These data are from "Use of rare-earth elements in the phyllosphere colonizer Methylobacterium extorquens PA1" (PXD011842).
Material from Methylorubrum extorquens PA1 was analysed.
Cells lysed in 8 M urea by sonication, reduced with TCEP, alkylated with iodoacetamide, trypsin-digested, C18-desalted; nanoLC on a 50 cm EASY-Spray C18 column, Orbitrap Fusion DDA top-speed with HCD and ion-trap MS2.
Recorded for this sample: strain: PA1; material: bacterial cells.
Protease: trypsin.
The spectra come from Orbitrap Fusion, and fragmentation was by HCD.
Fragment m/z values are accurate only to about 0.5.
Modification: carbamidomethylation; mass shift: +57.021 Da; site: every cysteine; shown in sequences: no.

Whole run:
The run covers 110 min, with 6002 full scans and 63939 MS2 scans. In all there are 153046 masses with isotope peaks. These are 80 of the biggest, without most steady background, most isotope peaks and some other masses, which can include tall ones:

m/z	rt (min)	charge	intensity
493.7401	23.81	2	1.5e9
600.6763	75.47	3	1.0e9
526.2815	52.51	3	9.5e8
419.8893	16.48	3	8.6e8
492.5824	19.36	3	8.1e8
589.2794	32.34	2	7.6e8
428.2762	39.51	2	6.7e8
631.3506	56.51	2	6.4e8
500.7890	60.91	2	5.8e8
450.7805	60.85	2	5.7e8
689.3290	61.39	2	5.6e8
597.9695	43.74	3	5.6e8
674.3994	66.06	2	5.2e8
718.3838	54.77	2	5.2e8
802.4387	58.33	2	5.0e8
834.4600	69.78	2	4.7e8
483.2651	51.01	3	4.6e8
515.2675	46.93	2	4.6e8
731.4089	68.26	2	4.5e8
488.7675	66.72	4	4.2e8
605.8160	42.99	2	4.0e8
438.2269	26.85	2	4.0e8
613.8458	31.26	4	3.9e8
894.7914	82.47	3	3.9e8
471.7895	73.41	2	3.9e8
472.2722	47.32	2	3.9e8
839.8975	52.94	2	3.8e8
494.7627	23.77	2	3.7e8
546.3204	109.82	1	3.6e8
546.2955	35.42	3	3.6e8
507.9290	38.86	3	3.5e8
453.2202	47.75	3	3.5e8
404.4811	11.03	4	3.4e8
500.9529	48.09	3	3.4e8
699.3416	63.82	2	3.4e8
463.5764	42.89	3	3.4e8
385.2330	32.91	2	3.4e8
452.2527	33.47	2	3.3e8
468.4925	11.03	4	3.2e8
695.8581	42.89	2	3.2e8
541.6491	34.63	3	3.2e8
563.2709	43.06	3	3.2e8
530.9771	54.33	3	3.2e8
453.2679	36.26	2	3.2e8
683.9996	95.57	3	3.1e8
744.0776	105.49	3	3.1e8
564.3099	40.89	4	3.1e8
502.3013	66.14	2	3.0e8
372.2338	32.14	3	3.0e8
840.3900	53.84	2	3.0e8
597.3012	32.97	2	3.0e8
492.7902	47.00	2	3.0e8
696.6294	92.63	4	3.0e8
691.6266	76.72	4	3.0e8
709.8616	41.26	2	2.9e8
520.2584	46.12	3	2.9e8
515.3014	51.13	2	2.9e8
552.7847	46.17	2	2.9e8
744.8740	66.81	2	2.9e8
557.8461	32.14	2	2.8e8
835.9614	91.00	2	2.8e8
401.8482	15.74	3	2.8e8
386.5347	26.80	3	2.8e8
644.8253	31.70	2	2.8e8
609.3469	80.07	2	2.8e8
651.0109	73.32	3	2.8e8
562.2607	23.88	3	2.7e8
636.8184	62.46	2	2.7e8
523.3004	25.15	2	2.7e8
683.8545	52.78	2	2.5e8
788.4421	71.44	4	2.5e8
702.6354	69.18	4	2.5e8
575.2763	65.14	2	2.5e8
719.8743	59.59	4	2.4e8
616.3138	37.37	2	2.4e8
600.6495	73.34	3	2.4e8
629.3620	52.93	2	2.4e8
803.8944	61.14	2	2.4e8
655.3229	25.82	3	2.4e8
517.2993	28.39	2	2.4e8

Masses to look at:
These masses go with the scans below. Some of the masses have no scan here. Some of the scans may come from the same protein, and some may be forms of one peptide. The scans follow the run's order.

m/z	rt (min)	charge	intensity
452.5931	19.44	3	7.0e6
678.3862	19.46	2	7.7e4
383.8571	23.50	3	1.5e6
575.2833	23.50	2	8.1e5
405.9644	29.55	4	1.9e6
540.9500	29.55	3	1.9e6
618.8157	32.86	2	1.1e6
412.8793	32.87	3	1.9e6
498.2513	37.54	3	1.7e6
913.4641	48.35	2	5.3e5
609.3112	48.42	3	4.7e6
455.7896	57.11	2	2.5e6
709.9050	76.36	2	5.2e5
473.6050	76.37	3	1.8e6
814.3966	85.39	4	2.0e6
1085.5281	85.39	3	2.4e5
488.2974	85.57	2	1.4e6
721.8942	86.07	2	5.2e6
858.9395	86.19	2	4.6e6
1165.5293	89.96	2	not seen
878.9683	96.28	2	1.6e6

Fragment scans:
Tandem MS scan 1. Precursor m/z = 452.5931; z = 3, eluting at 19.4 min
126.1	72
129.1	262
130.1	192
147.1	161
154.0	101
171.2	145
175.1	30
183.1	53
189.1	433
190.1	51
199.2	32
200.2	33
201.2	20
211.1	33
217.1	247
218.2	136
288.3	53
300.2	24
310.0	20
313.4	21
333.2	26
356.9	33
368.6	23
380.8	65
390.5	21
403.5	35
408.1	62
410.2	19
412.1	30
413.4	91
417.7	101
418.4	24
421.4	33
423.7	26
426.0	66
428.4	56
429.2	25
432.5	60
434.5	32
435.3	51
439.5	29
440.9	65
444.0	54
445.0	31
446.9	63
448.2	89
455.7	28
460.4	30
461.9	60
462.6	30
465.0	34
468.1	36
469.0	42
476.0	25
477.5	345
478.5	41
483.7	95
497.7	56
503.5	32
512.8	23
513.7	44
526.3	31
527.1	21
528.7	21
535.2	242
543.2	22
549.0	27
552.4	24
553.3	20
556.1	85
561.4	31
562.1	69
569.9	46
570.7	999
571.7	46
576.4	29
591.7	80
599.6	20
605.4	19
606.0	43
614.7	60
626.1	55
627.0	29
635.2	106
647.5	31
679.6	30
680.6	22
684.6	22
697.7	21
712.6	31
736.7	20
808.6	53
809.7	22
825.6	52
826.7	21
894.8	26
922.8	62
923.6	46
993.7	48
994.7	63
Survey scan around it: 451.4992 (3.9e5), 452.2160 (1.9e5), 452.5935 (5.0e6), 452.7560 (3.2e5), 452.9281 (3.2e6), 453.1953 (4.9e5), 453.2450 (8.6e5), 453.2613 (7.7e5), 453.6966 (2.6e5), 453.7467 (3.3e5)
Peak annotations: 147.1 is y1+ +K | 428.4 is y4+ +PLA | 825.6 is y7+ +QRL | 413.4 is y7++ | 477.5 is y8++ +K | 535.2 is y9++ +D | 570.7 is y10++ +A | 635.2 is y11++ +E | 217.1 is b2+ +SE | 288.3 is b3+ +A | 129.1 is y1-H2O+ | 410.2 is y4-H2O+ | 189.1 is a2+ | 826.7 is y7+ iso1
Candidate peptides:
  SEADKQRLPLAK - very strong, 99%
Protein: Methionine synthase (Mchl_1882, B7KV74, Methylorubrum extorquens)

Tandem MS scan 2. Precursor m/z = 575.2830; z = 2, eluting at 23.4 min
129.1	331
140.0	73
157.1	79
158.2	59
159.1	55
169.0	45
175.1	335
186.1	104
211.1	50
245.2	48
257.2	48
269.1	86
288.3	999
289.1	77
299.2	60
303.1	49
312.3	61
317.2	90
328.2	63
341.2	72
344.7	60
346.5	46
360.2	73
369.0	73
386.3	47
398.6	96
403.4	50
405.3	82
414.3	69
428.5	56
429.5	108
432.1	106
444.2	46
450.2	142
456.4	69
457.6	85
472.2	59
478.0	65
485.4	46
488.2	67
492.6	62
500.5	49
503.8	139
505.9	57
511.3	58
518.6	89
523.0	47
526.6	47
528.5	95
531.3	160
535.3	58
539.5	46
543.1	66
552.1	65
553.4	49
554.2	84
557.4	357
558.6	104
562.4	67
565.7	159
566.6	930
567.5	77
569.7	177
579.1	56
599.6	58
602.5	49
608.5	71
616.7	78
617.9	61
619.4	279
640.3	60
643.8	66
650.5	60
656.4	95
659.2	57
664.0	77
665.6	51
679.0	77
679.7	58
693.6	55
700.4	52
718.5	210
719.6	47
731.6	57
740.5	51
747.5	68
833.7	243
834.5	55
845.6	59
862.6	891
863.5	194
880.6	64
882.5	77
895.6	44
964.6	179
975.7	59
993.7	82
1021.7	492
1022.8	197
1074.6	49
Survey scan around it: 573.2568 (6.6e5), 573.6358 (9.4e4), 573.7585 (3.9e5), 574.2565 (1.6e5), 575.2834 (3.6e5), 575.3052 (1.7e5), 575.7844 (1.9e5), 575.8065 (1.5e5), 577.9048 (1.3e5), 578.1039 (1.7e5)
Peak annotations: 175.1 is y1+ +R | 403.4 is y3+ +VE | 619.4 is y5+ +SE | 718.5 is y6+ +V | 833.7 is y7+ +D | 964.6 is y8+ +M | 1021.7 is y9+ +G | 186.1 is b2+ +KG | 317.2 is b3+ +M | 432.1 is b4+ +D | 531.3 is b5+ +V | 747.5 is b7+ +SE | 386.3 is y3-NH3+ | 700.4 is y6-H2O+ | 299.2 is b3-H2O+ | 414.3 is b4-H2O+ | 566.6 is precursor-H2O++ | 719.6 is y6+ iso1 | 834.5 is y7+ iso1 | 1022.8 is y9+ iso1
Candidate peptides:
  KGMDVSEVER - very strong, 99%
Protein: Methionine synthase (Mchl_1882, B7KV74, Methylorubrum extorquens)

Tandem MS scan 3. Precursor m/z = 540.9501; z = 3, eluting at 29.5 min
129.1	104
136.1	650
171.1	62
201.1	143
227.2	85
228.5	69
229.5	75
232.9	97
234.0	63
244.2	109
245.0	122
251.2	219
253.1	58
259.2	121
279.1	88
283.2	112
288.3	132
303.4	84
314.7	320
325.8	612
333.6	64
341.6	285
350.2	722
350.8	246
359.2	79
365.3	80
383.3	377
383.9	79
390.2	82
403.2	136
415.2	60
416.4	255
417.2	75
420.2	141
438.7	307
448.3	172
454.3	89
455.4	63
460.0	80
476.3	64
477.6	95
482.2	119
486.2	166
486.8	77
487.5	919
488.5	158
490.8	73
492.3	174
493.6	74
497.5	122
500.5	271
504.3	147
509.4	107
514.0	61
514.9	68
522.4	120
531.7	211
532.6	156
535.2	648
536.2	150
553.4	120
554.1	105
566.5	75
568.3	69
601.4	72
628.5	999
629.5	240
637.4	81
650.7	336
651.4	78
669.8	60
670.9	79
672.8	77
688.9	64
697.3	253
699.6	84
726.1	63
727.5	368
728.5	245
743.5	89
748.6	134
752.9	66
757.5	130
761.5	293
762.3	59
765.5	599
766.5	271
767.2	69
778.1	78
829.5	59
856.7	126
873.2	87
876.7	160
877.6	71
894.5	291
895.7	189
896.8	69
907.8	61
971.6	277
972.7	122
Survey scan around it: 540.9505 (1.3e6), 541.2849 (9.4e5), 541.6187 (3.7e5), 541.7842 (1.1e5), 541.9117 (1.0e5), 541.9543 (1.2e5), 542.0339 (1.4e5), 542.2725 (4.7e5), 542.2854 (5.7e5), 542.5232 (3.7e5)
Peak annotations: 303.4 is y2+ +RK | 416.4 is y3+ +L | 487.5 is y4+ +A | 650.7 is y5+ +Y | 325.8 is y5++ | 765.5 is y6+ +D | 383.3 is y6++ | 894.5 is y7+ +E | 497.5 is y8++ +V | 697.3 is y11++ +RDQ | 761.5 is y12++ +E | 500.5 is b4+ | 628.5 is b5+ +Q | 314.7 is b5++ | 727.5 is b6+ +V | 856.7 is b7+ +E | 971.6 is b8+ +D | 535.2 is precursor-H2O+++ | 136.1 is Y immonium | 417.2 is y3+ iso1 | 488.5 is y4+ iso1 | 629.5 is b5+ iso1 | 766.5 is y6+ iso1 | 895.7 is y7+ iso1 | 972.7 is b8+ iso1
Candidate peptides:
  VERDQVEDYALRK - very strong, 99%
Protein: Methionine synthase (Mchl_1882, B7KV74, Methylorubrum extorquens)

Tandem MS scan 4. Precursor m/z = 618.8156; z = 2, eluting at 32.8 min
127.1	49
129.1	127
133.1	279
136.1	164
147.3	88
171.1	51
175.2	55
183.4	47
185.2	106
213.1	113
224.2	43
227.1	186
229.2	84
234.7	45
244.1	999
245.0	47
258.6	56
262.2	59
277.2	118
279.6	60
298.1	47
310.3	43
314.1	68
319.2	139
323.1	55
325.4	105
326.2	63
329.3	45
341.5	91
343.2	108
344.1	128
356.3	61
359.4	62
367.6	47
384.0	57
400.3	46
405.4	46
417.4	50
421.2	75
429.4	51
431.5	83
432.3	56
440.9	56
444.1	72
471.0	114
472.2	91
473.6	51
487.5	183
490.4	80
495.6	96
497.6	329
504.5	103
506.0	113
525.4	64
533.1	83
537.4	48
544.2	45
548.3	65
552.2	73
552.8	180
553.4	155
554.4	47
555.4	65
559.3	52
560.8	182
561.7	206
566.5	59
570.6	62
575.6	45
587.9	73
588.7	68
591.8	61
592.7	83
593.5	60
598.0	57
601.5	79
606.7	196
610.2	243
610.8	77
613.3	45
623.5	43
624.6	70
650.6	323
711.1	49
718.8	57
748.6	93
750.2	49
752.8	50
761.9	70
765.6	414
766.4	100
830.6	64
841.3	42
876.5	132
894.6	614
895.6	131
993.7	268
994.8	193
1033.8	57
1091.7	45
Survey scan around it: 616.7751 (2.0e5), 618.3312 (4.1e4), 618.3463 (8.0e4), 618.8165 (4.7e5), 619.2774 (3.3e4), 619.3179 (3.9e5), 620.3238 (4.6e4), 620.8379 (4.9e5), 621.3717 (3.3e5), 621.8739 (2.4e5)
Relative to scan 3, the neutral mass is about 384.21 Da lighter. Recurring here: that scan's y4+, y5+, y6+, y7+ and y8++. Moved by the same mass: scan 3's b5+ to 244.1 (b2+ here), b6+ to 343.2 (b3+ here).
Peak annotations: 147.3 is y1+ +K | 487.5 is y4+ +ALR | 650.6 is y5+ +Y | 765.6 is y6+ +D | 894.6 is y7+ +E | 993.7 is y8+ +V | 497.6 is y8++ | 561.7 is y9++ +Q | 244.1 is b2+ +DQ | 343.2 is b3+ +V | 129.1 is y1-H2O+ | 876.5 is y7-H2O+ | 227.1 is b2-NH3+ | 610.2 is precursor-H2O++ | 136.1 is Y immonium | 766.4 is y6+ iso1 | 895.6 is y7+ iso1 | 994.8 is y8+ iso1
Candidate peptides:
  DQVEDYALRK - strong, 95%
Protein: Methionine synthase (Mchl_1882, B7KV74, Methylorubrum extorquens)

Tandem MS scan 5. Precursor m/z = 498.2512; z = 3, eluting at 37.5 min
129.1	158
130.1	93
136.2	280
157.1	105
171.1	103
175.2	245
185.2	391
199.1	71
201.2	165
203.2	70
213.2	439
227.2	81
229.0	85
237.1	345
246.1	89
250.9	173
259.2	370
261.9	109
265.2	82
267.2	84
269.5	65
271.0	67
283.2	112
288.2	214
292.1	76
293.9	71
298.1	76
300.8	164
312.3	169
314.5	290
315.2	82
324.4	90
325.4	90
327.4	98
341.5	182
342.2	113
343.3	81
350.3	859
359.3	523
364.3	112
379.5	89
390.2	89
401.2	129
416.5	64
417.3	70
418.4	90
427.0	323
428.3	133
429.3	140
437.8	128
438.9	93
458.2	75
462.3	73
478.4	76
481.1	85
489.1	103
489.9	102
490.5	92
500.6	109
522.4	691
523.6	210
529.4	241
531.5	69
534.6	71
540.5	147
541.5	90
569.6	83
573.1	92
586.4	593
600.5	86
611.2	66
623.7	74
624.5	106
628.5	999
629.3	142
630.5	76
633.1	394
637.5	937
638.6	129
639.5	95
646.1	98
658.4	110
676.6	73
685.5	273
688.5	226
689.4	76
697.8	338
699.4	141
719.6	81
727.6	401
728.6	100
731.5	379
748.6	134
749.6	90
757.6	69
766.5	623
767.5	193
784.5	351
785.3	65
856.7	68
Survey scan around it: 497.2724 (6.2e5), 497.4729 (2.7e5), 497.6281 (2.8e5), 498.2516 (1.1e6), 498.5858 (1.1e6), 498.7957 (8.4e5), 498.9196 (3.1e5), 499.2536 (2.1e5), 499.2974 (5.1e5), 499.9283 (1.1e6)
Against scan 3, this peptide measures about 128.10 Da lighter. Shared peaks include scan 3's b5+ and b6+. Moved by the same mass, divided by the ion's charge: that scan's b5++ to 250.9 (b4++ here), y2+ to 175.2 (y1+ here), y3+ to 288.2 (y2+ here), y4+ to 359.3 (y3+ here), y5+ to 522.4 (y4+ here).
Peak annotations: 175.2 is y1+ +R | 288.2 is y2+ +L | 359.3 is y3+ +A | 522.4 is y4+ +Y | 637.5 is y5+ +D | 766.5 is y6+ +E | 633.1 is y10++ | 697.8 is y11++ +E | 250.9 is b4++ | 628.5 is b5+ +Q | 727.6 is b6+ +V | 364.3 is b6++ | 201.2 is a2+ | 136.2 is Y immonium | 629.3 is b5+ iso1 | 638.6 is y5+ iso1 | 728.6 is b6+ iso1 | 767.5 is y6+ iso1
Candidate peptides:
  VERDQVEDYALR - very strong, 99%
Protein: Methionine synthase (Mchl_1882, B7KV74, Methylorubrum extorquens)

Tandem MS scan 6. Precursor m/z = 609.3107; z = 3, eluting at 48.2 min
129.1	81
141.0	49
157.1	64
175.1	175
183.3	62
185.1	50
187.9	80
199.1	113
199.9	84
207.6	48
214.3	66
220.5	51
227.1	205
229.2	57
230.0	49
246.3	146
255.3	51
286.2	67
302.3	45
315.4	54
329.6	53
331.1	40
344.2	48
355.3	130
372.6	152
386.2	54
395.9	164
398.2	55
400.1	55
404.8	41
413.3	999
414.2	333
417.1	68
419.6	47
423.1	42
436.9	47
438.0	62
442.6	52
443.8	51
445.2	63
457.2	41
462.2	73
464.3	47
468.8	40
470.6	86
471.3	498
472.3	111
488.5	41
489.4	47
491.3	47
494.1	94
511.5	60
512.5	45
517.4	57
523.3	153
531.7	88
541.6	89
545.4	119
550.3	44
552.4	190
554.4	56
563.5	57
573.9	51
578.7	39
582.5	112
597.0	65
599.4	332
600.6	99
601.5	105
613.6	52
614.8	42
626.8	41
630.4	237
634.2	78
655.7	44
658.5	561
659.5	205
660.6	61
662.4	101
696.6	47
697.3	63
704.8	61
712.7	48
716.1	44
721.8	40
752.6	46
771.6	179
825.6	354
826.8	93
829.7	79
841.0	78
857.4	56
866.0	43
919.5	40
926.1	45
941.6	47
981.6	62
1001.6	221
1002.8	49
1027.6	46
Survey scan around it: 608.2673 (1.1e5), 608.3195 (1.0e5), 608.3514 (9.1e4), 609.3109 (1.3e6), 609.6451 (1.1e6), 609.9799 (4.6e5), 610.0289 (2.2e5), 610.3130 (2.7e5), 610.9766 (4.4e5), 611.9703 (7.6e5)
Peak annotations: 175.1 is y1+ +R | 246.3 is y2+ +A | 471.3 is y5+ +GPA | 599.4 is y6+ +Q | 825.6 is y8+ +PE | 413.3 is y8++ | 214.3 is b2+ +GR | 545.4 is b5+ +YPA | 658.5 is b6+ +I | 771.6 is b7+ +L | 1001.6 is b9+ +DD | 582.5 is y6-NH3+ | 472.3 is y5+ iso1 | 600.6 is y6+ iso1 | 659.5 is b6+ iso1 | 1002.8 is b9+ iso1
Candidate peptides:
  GRYPAILDDPEQGPAAR - very strong, 99%
Protein: Methionine synthase (Mchl_1882, B7KV74, Methylorubrum extorquens)

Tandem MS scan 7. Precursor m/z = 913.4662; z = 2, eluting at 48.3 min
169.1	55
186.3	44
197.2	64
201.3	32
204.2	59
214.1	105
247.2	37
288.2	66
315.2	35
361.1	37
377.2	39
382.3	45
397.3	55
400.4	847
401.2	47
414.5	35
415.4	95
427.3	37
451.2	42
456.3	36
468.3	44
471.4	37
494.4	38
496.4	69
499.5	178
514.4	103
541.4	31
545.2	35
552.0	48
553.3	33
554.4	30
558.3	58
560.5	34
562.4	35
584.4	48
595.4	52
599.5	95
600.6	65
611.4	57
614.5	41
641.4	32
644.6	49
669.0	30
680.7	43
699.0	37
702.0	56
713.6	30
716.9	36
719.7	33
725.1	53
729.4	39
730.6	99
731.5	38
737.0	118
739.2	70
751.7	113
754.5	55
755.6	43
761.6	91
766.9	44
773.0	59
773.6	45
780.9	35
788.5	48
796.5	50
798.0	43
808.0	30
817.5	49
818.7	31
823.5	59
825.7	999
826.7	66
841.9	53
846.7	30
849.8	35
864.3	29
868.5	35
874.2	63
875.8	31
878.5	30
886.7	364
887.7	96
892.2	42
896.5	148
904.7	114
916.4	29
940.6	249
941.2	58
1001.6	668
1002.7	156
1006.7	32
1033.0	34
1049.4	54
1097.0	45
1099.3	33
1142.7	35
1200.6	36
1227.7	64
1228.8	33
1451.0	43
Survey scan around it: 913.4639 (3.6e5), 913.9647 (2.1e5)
The same neutral mass as scan 6, at another charge and at about the same time. Shared peaks include that scan's b2+, b9+, y5+, y6+ and y8+.
Peak annotations: 471.4 is y5+ | 599.5 is y6+ +Q | 825.7 is y8+ +PE | 940.6 is y9+ +D | 214.1 is b2+ +GR | 377.2 is b3+ +Y | 886.7 is b8+ | 1001.6 is b9+ +D | 1227.7 is b11+ +PE | 397.3 is y4-NH3+ | 197.2 is b2-NH3+ | 456.3 is b4-H2O+ | 754.5 is b7-NH3+ | 868.5 is b8-H2O+ | 186.3 is a2+ | 904.7 is precursor-H2O++ | 826.7 is y8+ iso1 | 887.7 is b8+ iso1 | 1002.7 is b9+ iso1 | 1228.8 is b11+ iso1
Candidate peptides:
  GRYPAILDDPEQGPAAR - very strong, 99%
Protein: Methionine synthase (Mchl_1882, B7KV74, Methylorubrum extorquens)

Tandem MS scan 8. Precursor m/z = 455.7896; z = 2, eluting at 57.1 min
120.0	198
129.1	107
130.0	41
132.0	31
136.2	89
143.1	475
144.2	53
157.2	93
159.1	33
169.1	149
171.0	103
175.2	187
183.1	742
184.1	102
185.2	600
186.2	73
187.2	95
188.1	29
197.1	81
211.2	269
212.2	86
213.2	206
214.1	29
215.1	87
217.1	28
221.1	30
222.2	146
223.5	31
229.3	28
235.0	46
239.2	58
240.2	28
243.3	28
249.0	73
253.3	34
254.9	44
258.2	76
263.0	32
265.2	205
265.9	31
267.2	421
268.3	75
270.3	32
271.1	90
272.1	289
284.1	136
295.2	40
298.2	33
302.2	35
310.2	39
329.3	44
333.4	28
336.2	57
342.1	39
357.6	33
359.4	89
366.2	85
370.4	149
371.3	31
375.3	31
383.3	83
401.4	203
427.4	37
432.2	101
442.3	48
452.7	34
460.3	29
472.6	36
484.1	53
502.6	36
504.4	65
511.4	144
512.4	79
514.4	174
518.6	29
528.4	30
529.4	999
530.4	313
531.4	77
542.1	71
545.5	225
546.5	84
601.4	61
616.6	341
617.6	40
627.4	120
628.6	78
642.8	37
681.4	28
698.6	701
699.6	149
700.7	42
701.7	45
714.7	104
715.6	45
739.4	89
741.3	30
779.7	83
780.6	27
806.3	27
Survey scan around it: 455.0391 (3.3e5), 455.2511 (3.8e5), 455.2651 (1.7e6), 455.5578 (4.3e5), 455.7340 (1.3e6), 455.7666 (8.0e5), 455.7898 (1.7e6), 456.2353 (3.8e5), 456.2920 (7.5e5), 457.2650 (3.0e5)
Peak annotations: 175.2 is y1+ +R | 272.1 is y2+ +P | 401.4 is y3+ +E | 514.4 is y4+ +L | 627.4 is y5+ +L | 698.6 is y6+ +A | 213.2 is b2+ +LV | 284.1 is b3+ +A | 157.2 is y1-H2O+ | 383.3 is y3-H2O+ | 185.2 is a2+ | 699.6 is y6+ iso1
Candidate peptides:
  LVALLEPR - strong, 95%
Protein: NADPH-dependent 7-cyano-7-deazaguanine reductase (queF, A9W6G8, Methylorubrum extorquens)

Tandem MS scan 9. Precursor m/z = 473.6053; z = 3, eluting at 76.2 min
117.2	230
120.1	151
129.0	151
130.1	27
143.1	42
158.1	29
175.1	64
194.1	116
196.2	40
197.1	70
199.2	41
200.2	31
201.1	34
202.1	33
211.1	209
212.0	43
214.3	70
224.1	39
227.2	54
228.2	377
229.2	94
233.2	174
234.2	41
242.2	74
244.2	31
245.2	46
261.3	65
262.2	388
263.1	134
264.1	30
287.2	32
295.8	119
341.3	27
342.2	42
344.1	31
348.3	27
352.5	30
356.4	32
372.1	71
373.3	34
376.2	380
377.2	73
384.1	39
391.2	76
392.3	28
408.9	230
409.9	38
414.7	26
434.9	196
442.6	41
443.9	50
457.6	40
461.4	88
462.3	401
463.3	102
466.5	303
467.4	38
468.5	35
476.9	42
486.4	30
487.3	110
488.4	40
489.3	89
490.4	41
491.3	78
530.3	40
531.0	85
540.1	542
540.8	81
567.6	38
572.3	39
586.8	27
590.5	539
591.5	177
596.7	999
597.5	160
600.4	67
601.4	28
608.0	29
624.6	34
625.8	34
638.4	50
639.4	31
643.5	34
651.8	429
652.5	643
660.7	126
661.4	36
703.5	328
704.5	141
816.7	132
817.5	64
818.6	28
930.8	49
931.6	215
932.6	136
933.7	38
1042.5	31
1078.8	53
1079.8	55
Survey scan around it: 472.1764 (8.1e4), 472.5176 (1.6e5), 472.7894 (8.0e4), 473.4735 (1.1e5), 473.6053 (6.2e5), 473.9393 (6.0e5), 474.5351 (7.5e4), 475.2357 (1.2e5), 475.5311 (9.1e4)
Peak annotations: 175.1 is y1+ +R | 262.2 is y2+ +S | 391.2 is y3+ +E | 462.3 is y4+ +A | 590.5 is y5+ +K | 295.8 is y5++ | 703.5 is y6+ +L | 816.7 is y7+ +L | 408.9 is y7++ | 931.6 is y8+ +D | 466.5 is y8++ | 1078.8 is y9+ +F | 540.1 is y9++ | 596.7 is y10++ +L | 660.7 is y11++ +Q | 228.2 is b2+ +VQ | 341.3 is b3+ +L | 531.0 is y9-H2O++ | 211.1 is b2-NH3+ | 120.1 is F immonium | 392.3 is y3+ iso1 | 463.3 is y4+ iso1 | 591.5 is y5+ iso1 | 704.5 is y6+ iso1 | 817.5 is y7+ iso1 | 932.6 is y8+ iso1
Candidate peptides:
  VQLFDLLKAESR - very strong, 99%
Protein: Methionine synthase (Mchl_1882, B7KV74, Methylorubrum extorquens)

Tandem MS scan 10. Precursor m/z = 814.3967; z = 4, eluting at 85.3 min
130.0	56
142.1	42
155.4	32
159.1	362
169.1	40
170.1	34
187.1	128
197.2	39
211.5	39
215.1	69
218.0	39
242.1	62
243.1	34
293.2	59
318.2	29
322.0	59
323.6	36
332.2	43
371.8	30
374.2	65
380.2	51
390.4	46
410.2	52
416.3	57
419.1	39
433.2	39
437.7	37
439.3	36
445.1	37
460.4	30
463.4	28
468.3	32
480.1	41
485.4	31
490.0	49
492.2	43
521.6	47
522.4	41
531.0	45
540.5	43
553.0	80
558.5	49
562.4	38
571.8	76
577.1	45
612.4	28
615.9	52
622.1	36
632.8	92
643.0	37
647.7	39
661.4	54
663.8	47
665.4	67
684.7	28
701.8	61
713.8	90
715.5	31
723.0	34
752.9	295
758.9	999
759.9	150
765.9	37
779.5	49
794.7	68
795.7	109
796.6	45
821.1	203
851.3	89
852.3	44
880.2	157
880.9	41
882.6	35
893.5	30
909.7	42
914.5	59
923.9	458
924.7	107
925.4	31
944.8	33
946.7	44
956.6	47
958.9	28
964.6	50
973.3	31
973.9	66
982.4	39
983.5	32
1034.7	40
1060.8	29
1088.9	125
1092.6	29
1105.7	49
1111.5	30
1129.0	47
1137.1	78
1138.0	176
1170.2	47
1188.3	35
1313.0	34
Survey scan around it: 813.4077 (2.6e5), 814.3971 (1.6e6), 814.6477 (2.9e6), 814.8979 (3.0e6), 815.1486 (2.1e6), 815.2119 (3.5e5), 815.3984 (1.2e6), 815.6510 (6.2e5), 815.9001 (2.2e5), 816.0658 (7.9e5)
Peak annotations: 218.0 is y2+ +AK | 374.2 is y4+ +GV | 553.0 is y10++ | 713.8 is y13++ +LAH | 851.3 is y15++ +LY | 880.2 is y16++ +G | 923.9 is y17++ +S | 1088.9 is y21++ | 1137.1 is y22++ +P | 758.9 is y22+++ | 215.1 is b2+ +LT | 665.4 is b6+ | 982.4 is b8+ +MW | 197.2 is b2-H2O+ | 187.1 is a2+ | 159.1 is W immonium
Candidate peptides:
  LTESYAMWPGSSVSGLYLAHPDAHYFGVAK - very strong, 99%
Protein: Methionine synthase (Mchl_1882, B7KV74, Methylorubrum extorquens)

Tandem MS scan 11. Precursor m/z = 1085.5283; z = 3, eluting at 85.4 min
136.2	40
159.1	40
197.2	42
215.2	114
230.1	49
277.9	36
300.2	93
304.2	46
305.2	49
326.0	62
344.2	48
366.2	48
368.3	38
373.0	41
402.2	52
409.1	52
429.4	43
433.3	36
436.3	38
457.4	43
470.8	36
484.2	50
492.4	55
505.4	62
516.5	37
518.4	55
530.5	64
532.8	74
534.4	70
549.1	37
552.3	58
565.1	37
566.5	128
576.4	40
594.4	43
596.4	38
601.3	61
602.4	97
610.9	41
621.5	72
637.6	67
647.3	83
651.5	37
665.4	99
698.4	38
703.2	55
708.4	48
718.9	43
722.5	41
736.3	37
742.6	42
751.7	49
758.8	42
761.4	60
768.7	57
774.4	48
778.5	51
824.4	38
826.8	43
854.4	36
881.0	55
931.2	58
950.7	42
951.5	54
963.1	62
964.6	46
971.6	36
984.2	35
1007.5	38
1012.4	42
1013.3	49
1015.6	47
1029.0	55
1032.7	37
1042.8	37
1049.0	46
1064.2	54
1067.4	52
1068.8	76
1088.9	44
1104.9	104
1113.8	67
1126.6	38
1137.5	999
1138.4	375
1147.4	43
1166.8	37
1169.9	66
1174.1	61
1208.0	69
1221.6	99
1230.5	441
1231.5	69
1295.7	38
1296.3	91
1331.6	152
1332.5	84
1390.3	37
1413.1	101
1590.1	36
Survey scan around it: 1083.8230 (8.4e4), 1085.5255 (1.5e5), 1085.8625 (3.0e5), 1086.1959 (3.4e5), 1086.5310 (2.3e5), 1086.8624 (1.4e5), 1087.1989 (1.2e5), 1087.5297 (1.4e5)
Same neutral mass as scan 10, at another charge and at about the same time. Recurring here: that scan's b2+, b6+ and y22++.
Peak annotations: 1104.9 is y10+ | 1137.5 is y22++ | 1230.5 is y23++ +W | 1331.6 is y25++ +AM | 1413.1 is y26++ +Y | 215.2 is b2+ +LT | 344.2 is b3+ +E | 594.4 is b5+ +SY | 665.4 is b6+ +A | 300.2 is y3-NH3+ | 197.2 is b2-H2O+ | 576.4 is b5-H2O+ | 647.3 is b6-H2O+ | 778.5 is b7-H2O+ | 566.5 is a5+ | 1221.6 is y23-H2O++ or y23-NH3++ | 136.2 is Y immonium
Candidate peptides:
  LTESYAMWPGSSVSGLYLAHPDAHYFGVAK - strong, 90%
Protein: Methionine synthase (Mchl_1882, B7KV74, Methylorubrum extorquens)

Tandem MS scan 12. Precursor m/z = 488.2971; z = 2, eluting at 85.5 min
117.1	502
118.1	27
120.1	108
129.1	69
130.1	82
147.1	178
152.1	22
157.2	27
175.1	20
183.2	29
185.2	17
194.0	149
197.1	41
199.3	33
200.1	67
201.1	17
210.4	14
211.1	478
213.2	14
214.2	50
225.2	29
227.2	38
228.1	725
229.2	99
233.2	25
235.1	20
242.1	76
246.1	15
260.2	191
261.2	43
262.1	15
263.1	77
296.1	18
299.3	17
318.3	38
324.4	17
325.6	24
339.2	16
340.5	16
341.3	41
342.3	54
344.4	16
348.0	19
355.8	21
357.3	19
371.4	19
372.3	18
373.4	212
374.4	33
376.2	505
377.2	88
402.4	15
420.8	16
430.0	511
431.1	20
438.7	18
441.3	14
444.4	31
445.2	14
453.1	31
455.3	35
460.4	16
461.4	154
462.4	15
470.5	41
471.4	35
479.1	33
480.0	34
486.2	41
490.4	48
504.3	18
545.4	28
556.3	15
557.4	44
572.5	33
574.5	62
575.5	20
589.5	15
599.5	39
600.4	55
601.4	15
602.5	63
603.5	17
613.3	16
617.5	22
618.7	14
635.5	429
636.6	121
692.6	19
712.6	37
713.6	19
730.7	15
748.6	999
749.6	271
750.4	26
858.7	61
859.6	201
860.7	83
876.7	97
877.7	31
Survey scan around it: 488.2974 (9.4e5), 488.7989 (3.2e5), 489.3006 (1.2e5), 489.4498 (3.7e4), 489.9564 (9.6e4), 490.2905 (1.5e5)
Compared with scan 9, this peptide measures about 443.21 Da lighter. Shared peaks include that scan's b2+ and b3+. Shifted by that mass: that scan's y5+ to 147.1 (y1+ here), y6+ to 260.2 (y2+ here), y7+ to 373.4 (y3+ here), y9+ to 635.5 (y5+ here).
Peak annotations: 147.1 is y1+ +K | 260.2 is y2+ +L | 373.4 is y3+ +L | 635.5 is y5+ +FD | 748.6 is y6+ +L | 876.7 is y7+ +Q | 228.1 is b2+ +VQ | 341.3 is b3+ +L | 130.1 is y1-NH3+ | 617.5 is y5-H2O+ | 858.7 is y7-H2O+ | 859.6 is y7-NH3+ | 430.0 is y7-H2O++ | 211.1 is b2-NH3+ | 120.1 is F immonium | 374.4 is y3+ iso1 | 636.6 is y5+ iso1 | 749.6 is y6+ iso1 | 860.7 is y7-NH3+ iso1 | 877.7 is y7+ iso1
Candidate peptides:
  VQLFDLLK - very strong, 99%
Protein: Methionine synthase (Mchl_1882, B7KV74, Methylorubrum extorquens)

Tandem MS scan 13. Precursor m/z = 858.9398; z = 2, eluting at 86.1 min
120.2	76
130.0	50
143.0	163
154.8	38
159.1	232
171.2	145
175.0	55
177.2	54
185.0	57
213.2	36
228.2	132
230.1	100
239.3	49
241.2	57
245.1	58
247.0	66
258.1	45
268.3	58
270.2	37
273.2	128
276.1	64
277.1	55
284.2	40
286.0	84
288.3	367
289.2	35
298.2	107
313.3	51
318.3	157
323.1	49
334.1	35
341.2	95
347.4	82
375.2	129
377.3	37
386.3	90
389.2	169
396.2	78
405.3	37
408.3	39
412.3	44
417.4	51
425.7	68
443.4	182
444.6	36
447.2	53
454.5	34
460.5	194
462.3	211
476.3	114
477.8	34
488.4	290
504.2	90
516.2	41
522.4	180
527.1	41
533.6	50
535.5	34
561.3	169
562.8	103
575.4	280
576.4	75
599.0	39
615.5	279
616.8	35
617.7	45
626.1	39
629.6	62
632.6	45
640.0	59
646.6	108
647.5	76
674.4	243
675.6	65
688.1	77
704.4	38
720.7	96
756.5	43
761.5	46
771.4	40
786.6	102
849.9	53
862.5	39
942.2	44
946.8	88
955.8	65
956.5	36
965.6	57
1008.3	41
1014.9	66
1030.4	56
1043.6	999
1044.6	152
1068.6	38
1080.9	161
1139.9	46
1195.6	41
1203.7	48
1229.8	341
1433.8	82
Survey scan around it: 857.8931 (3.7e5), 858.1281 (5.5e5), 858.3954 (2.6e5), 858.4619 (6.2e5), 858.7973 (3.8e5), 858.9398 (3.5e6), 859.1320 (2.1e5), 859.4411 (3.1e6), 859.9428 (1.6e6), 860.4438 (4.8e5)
Peak annotations: 288.3 is y2+ +IR | 575.4 is y5+ +GDD | 761.5 is y7+ +SV | 1043.6 is y10+ +PAN | 522.4 is y10++ | 1229.8 is y11+ +W | 615.5 is y11++ | 1433.8 is y13+ +GF | 171.2 is b2+ +AV | 284.2 is b3+ +I | 488.4 is b5+ +GF | 270.2 is y2-H2O+ | 386.3 is y3-NH3+ | 313.3 is a4+ | 460.5 is a5+ | 674.4 is y6+ or b6+ | 120.2 is F immonium | 159.1 is W immonium | 576.4 is y5+ iso1 | 1044.6 is y10+ iso1
Candidate peptides:
  AVIGFWPANSVGDDIR - very strong, 98%
Protein: Methionine synthase (Mchl_1882, B7KV74, Methylorubrum extorquens)

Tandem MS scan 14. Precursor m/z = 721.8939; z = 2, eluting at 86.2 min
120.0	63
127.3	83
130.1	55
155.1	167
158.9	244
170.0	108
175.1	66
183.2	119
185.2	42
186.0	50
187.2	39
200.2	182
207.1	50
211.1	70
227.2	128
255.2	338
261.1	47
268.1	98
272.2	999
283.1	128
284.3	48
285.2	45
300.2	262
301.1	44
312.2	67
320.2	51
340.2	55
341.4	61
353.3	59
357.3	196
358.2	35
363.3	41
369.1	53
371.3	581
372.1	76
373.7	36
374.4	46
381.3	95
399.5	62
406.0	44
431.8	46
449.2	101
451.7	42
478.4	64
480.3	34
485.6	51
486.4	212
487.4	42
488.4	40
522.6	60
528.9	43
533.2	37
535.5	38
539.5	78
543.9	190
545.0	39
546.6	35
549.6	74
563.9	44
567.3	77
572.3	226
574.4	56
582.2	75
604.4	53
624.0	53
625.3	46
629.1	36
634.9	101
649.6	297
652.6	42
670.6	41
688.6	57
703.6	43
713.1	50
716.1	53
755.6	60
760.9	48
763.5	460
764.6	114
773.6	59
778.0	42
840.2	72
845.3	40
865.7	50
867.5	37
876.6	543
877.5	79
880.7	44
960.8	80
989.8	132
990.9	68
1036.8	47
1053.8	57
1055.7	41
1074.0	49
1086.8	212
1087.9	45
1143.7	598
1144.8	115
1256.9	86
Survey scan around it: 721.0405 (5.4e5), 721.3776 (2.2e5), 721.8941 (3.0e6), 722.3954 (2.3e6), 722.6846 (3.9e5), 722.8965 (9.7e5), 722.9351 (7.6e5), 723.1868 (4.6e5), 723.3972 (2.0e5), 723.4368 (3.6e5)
Peak annotations: 175.1 is y1+ +R | 371.3 is y3+ +PV | 486.4 is y4+ +D | 649.6 is y5+ +Y | 763.5 is y6+ +N | 876.6 is y7+ +L | 989.8 is y8+ +I | 1086.8 is y9+ +P | 543.9 is y9++ | 1143.7 is y10+ +G | 1256.9 is y11+ +L | 300.2 is b2+ +WL | 357.3 is b3+ +G | 567.3 is b5+ +PI | 353.3 is y3-H2O+ | 549.6 is b5-H2O+ | 1055.7 is b9-NH3+ | 272.2 is a2+ | 539.5 is a5+ | 358.2 is b3+ iso1 | 372.1 is y3+ iso1 | 487.4 is y4+ iso1 | 764.6 is y6+ iso1 | 877.5 is y7+ iso1 | 990.9 is y8+ iso1 | 1087.9 is y9+ iso1 | 1144.8 is y10+ iso1
Candidate peptides:
  WLGPILNYDPVR - very strong, 98%
Protein: Methionine synthase (Mchl_1882, B7KV74, Methylorubrum extorquens)

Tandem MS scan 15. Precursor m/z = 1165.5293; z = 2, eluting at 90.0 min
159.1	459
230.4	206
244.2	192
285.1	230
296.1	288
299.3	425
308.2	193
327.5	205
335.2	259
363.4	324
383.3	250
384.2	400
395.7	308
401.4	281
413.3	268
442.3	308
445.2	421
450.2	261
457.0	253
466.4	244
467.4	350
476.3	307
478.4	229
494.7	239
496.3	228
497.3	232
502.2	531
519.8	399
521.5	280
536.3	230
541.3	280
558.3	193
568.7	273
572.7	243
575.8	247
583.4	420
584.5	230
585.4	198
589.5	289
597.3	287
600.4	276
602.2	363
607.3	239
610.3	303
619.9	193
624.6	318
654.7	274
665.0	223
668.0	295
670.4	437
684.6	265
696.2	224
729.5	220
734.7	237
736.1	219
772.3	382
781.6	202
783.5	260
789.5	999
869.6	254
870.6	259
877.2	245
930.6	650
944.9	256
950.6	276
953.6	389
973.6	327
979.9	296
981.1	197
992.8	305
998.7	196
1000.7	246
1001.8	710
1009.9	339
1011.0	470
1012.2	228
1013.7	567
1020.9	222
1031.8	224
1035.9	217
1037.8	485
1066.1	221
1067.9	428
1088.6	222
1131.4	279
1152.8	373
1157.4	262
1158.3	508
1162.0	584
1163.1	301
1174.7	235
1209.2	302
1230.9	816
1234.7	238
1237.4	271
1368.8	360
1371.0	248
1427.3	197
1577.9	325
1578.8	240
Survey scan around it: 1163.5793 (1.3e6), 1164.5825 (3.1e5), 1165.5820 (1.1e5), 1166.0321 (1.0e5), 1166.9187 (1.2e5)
Peak annotations: 363.4 is y3+ +SEK | 930.6 is y8+ | 1001.8 is y9+ +A | 558.3 is y5-NH3+ | 445.2 is b3-H2O+ | 502.2 is b4-H2O+ | 159.1 is W immonium
Candidate peptides:
  EFWGYAPDEAYAPEELVSEK - weak, 50%
Protein: Methionine synthase (Mchl_1882, B7KV74, Methylorubrum extorquens), if the peptide is right

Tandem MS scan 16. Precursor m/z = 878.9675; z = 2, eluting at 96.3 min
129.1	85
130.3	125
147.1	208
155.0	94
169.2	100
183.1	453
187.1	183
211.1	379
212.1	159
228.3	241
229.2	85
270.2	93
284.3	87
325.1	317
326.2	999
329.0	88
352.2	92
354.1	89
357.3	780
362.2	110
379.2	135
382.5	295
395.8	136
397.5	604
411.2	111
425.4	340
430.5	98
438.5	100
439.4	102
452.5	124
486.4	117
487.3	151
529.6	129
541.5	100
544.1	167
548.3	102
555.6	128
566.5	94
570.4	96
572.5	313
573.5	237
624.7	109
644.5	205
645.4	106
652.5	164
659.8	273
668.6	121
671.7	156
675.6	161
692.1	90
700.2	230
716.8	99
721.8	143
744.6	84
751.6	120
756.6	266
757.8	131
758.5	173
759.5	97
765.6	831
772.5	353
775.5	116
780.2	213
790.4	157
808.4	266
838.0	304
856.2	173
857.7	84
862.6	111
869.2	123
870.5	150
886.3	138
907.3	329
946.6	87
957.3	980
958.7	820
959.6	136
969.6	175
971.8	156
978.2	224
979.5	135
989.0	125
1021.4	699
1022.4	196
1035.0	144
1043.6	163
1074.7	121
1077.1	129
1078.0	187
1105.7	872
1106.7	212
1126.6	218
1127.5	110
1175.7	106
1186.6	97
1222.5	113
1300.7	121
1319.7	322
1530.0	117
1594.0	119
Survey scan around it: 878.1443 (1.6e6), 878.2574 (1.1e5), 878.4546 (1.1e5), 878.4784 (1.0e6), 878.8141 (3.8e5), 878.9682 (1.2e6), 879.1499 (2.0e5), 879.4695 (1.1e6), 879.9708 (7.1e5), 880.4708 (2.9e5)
Peak annotations: 147.1 is y1+ +K | 357.3 is y3+ +PL | 486.4 is y4+ +E | 644.5 is y6+ +TG | 772.5 is y7+ +Q | 958.7 is y8+ +W | 1105.7 is y9+ +F | 1319.7 is y11+ +DV | 1530.0 is y13+ +PI | 765.6 is y13++ | 228.3 is b3+ +GGI | 325.1 is b4+ +P | 438.5 is b5+ +I | 652.5 is b7+ +DV | 1594.0 is b15-NH3+ | 645.4 is y6+ iso1 | 959.6 is y8+ iso1 | 1106.7 is y9+ iso1
Candidate peptides:
  GGIPIDVFWQTGEPLK - very strong, 99%
Protein: NADPH-dependent 7-cyano-7-deazaguanine reductase (queF, A9W6G8, Methylorubrum extorquens)

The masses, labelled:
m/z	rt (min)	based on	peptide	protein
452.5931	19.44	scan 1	SEADKQRLPLAK	Methionine synthase (B7KV74)
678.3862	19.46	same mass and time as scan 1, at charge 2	SEADKQRLPLAK	Methionine synthase (B7KV74)
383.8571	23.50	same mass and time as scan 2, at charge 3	KGMDVSEVER	Methionine synthase (B7KV74)
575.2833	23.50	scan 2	KGMDVSEVER	Methionine synthase (B7KV74)
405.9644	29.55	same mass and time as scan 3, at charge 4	VERDQVEDYALRK	Methionine synthase (B7KV74)
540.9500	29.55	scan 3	VERDQVEDYALRK	Methionine synthase (B7KV74)
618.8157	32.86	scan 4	DQVEDYALRK	Methionine synthase (B7KV74)
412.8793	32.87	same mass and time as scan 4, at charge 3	DQVEDYALRK	Methionine synthase (B7KV74)
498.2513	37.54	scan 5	VERDQVEDYALR	Methionine synthase (B7KV74)
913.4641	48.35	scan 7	GRYPAILDDPEQGPAAR	Methionine synthase (B7KV74)
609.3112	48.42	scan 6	GRYPAILDDPEQGPAAR	Methionine synthase (B7KV74)
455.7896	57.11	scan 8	LVALLEPR	queF
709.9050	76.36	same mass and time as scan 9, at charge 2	VQLFDLLKAESR	Methionine synthase (B7KV74)
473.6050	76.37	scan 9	VQLFDLLKAESR	Methionine synthase (B7KV74)
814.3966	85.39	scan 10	LTESYAMWPGSSVSGLYLAHPDAHYFGVAK	Methionine synthase (B7KV74)
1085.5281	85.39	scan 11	LTESYAMWPGSSVSGLYLAHPDAHYFGVAK	Methionine synthase (B7KV74)
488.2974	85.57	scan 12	VQLFDLLK	Methionine synthase (B7KV74)
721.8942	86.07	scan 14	WLGPILNYDPVR	Methionine synthase (B7KV74)
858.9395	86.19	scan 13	AVIGFWPANSVGDDIR	Methionine synthase (B7KV74)
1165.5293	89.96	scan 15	EFWGYAPDEAYAPEELVSEK (only a guess)	Methionine synthase (B7KV74), if the peptide is right
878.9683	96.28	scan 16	GGIPIDVFWQTGEPLK	queF

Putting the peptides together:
- Scans 1, 2, 3, 4, 5, 6, 7, 9, 10, 11, 12, 13 and 14: 11 peptides of Methionine synthase (Mchl_1882, B7KV74, Methylorubrum extorquens). These scans cover residues 910-921, 972-988, 1011-1026, 1164-1175 and 1180-1243 of its 1250 residues. Scan 15 may belong here too.
- Scans 8 and 16: 2 peptides of NADPH-dependent 7-cyano-7-deazaguanine reductase (queF, A9W6G8, Methylorubrum extorquens). These scans cover residues 103-110 and 122-137 of its 153 residues.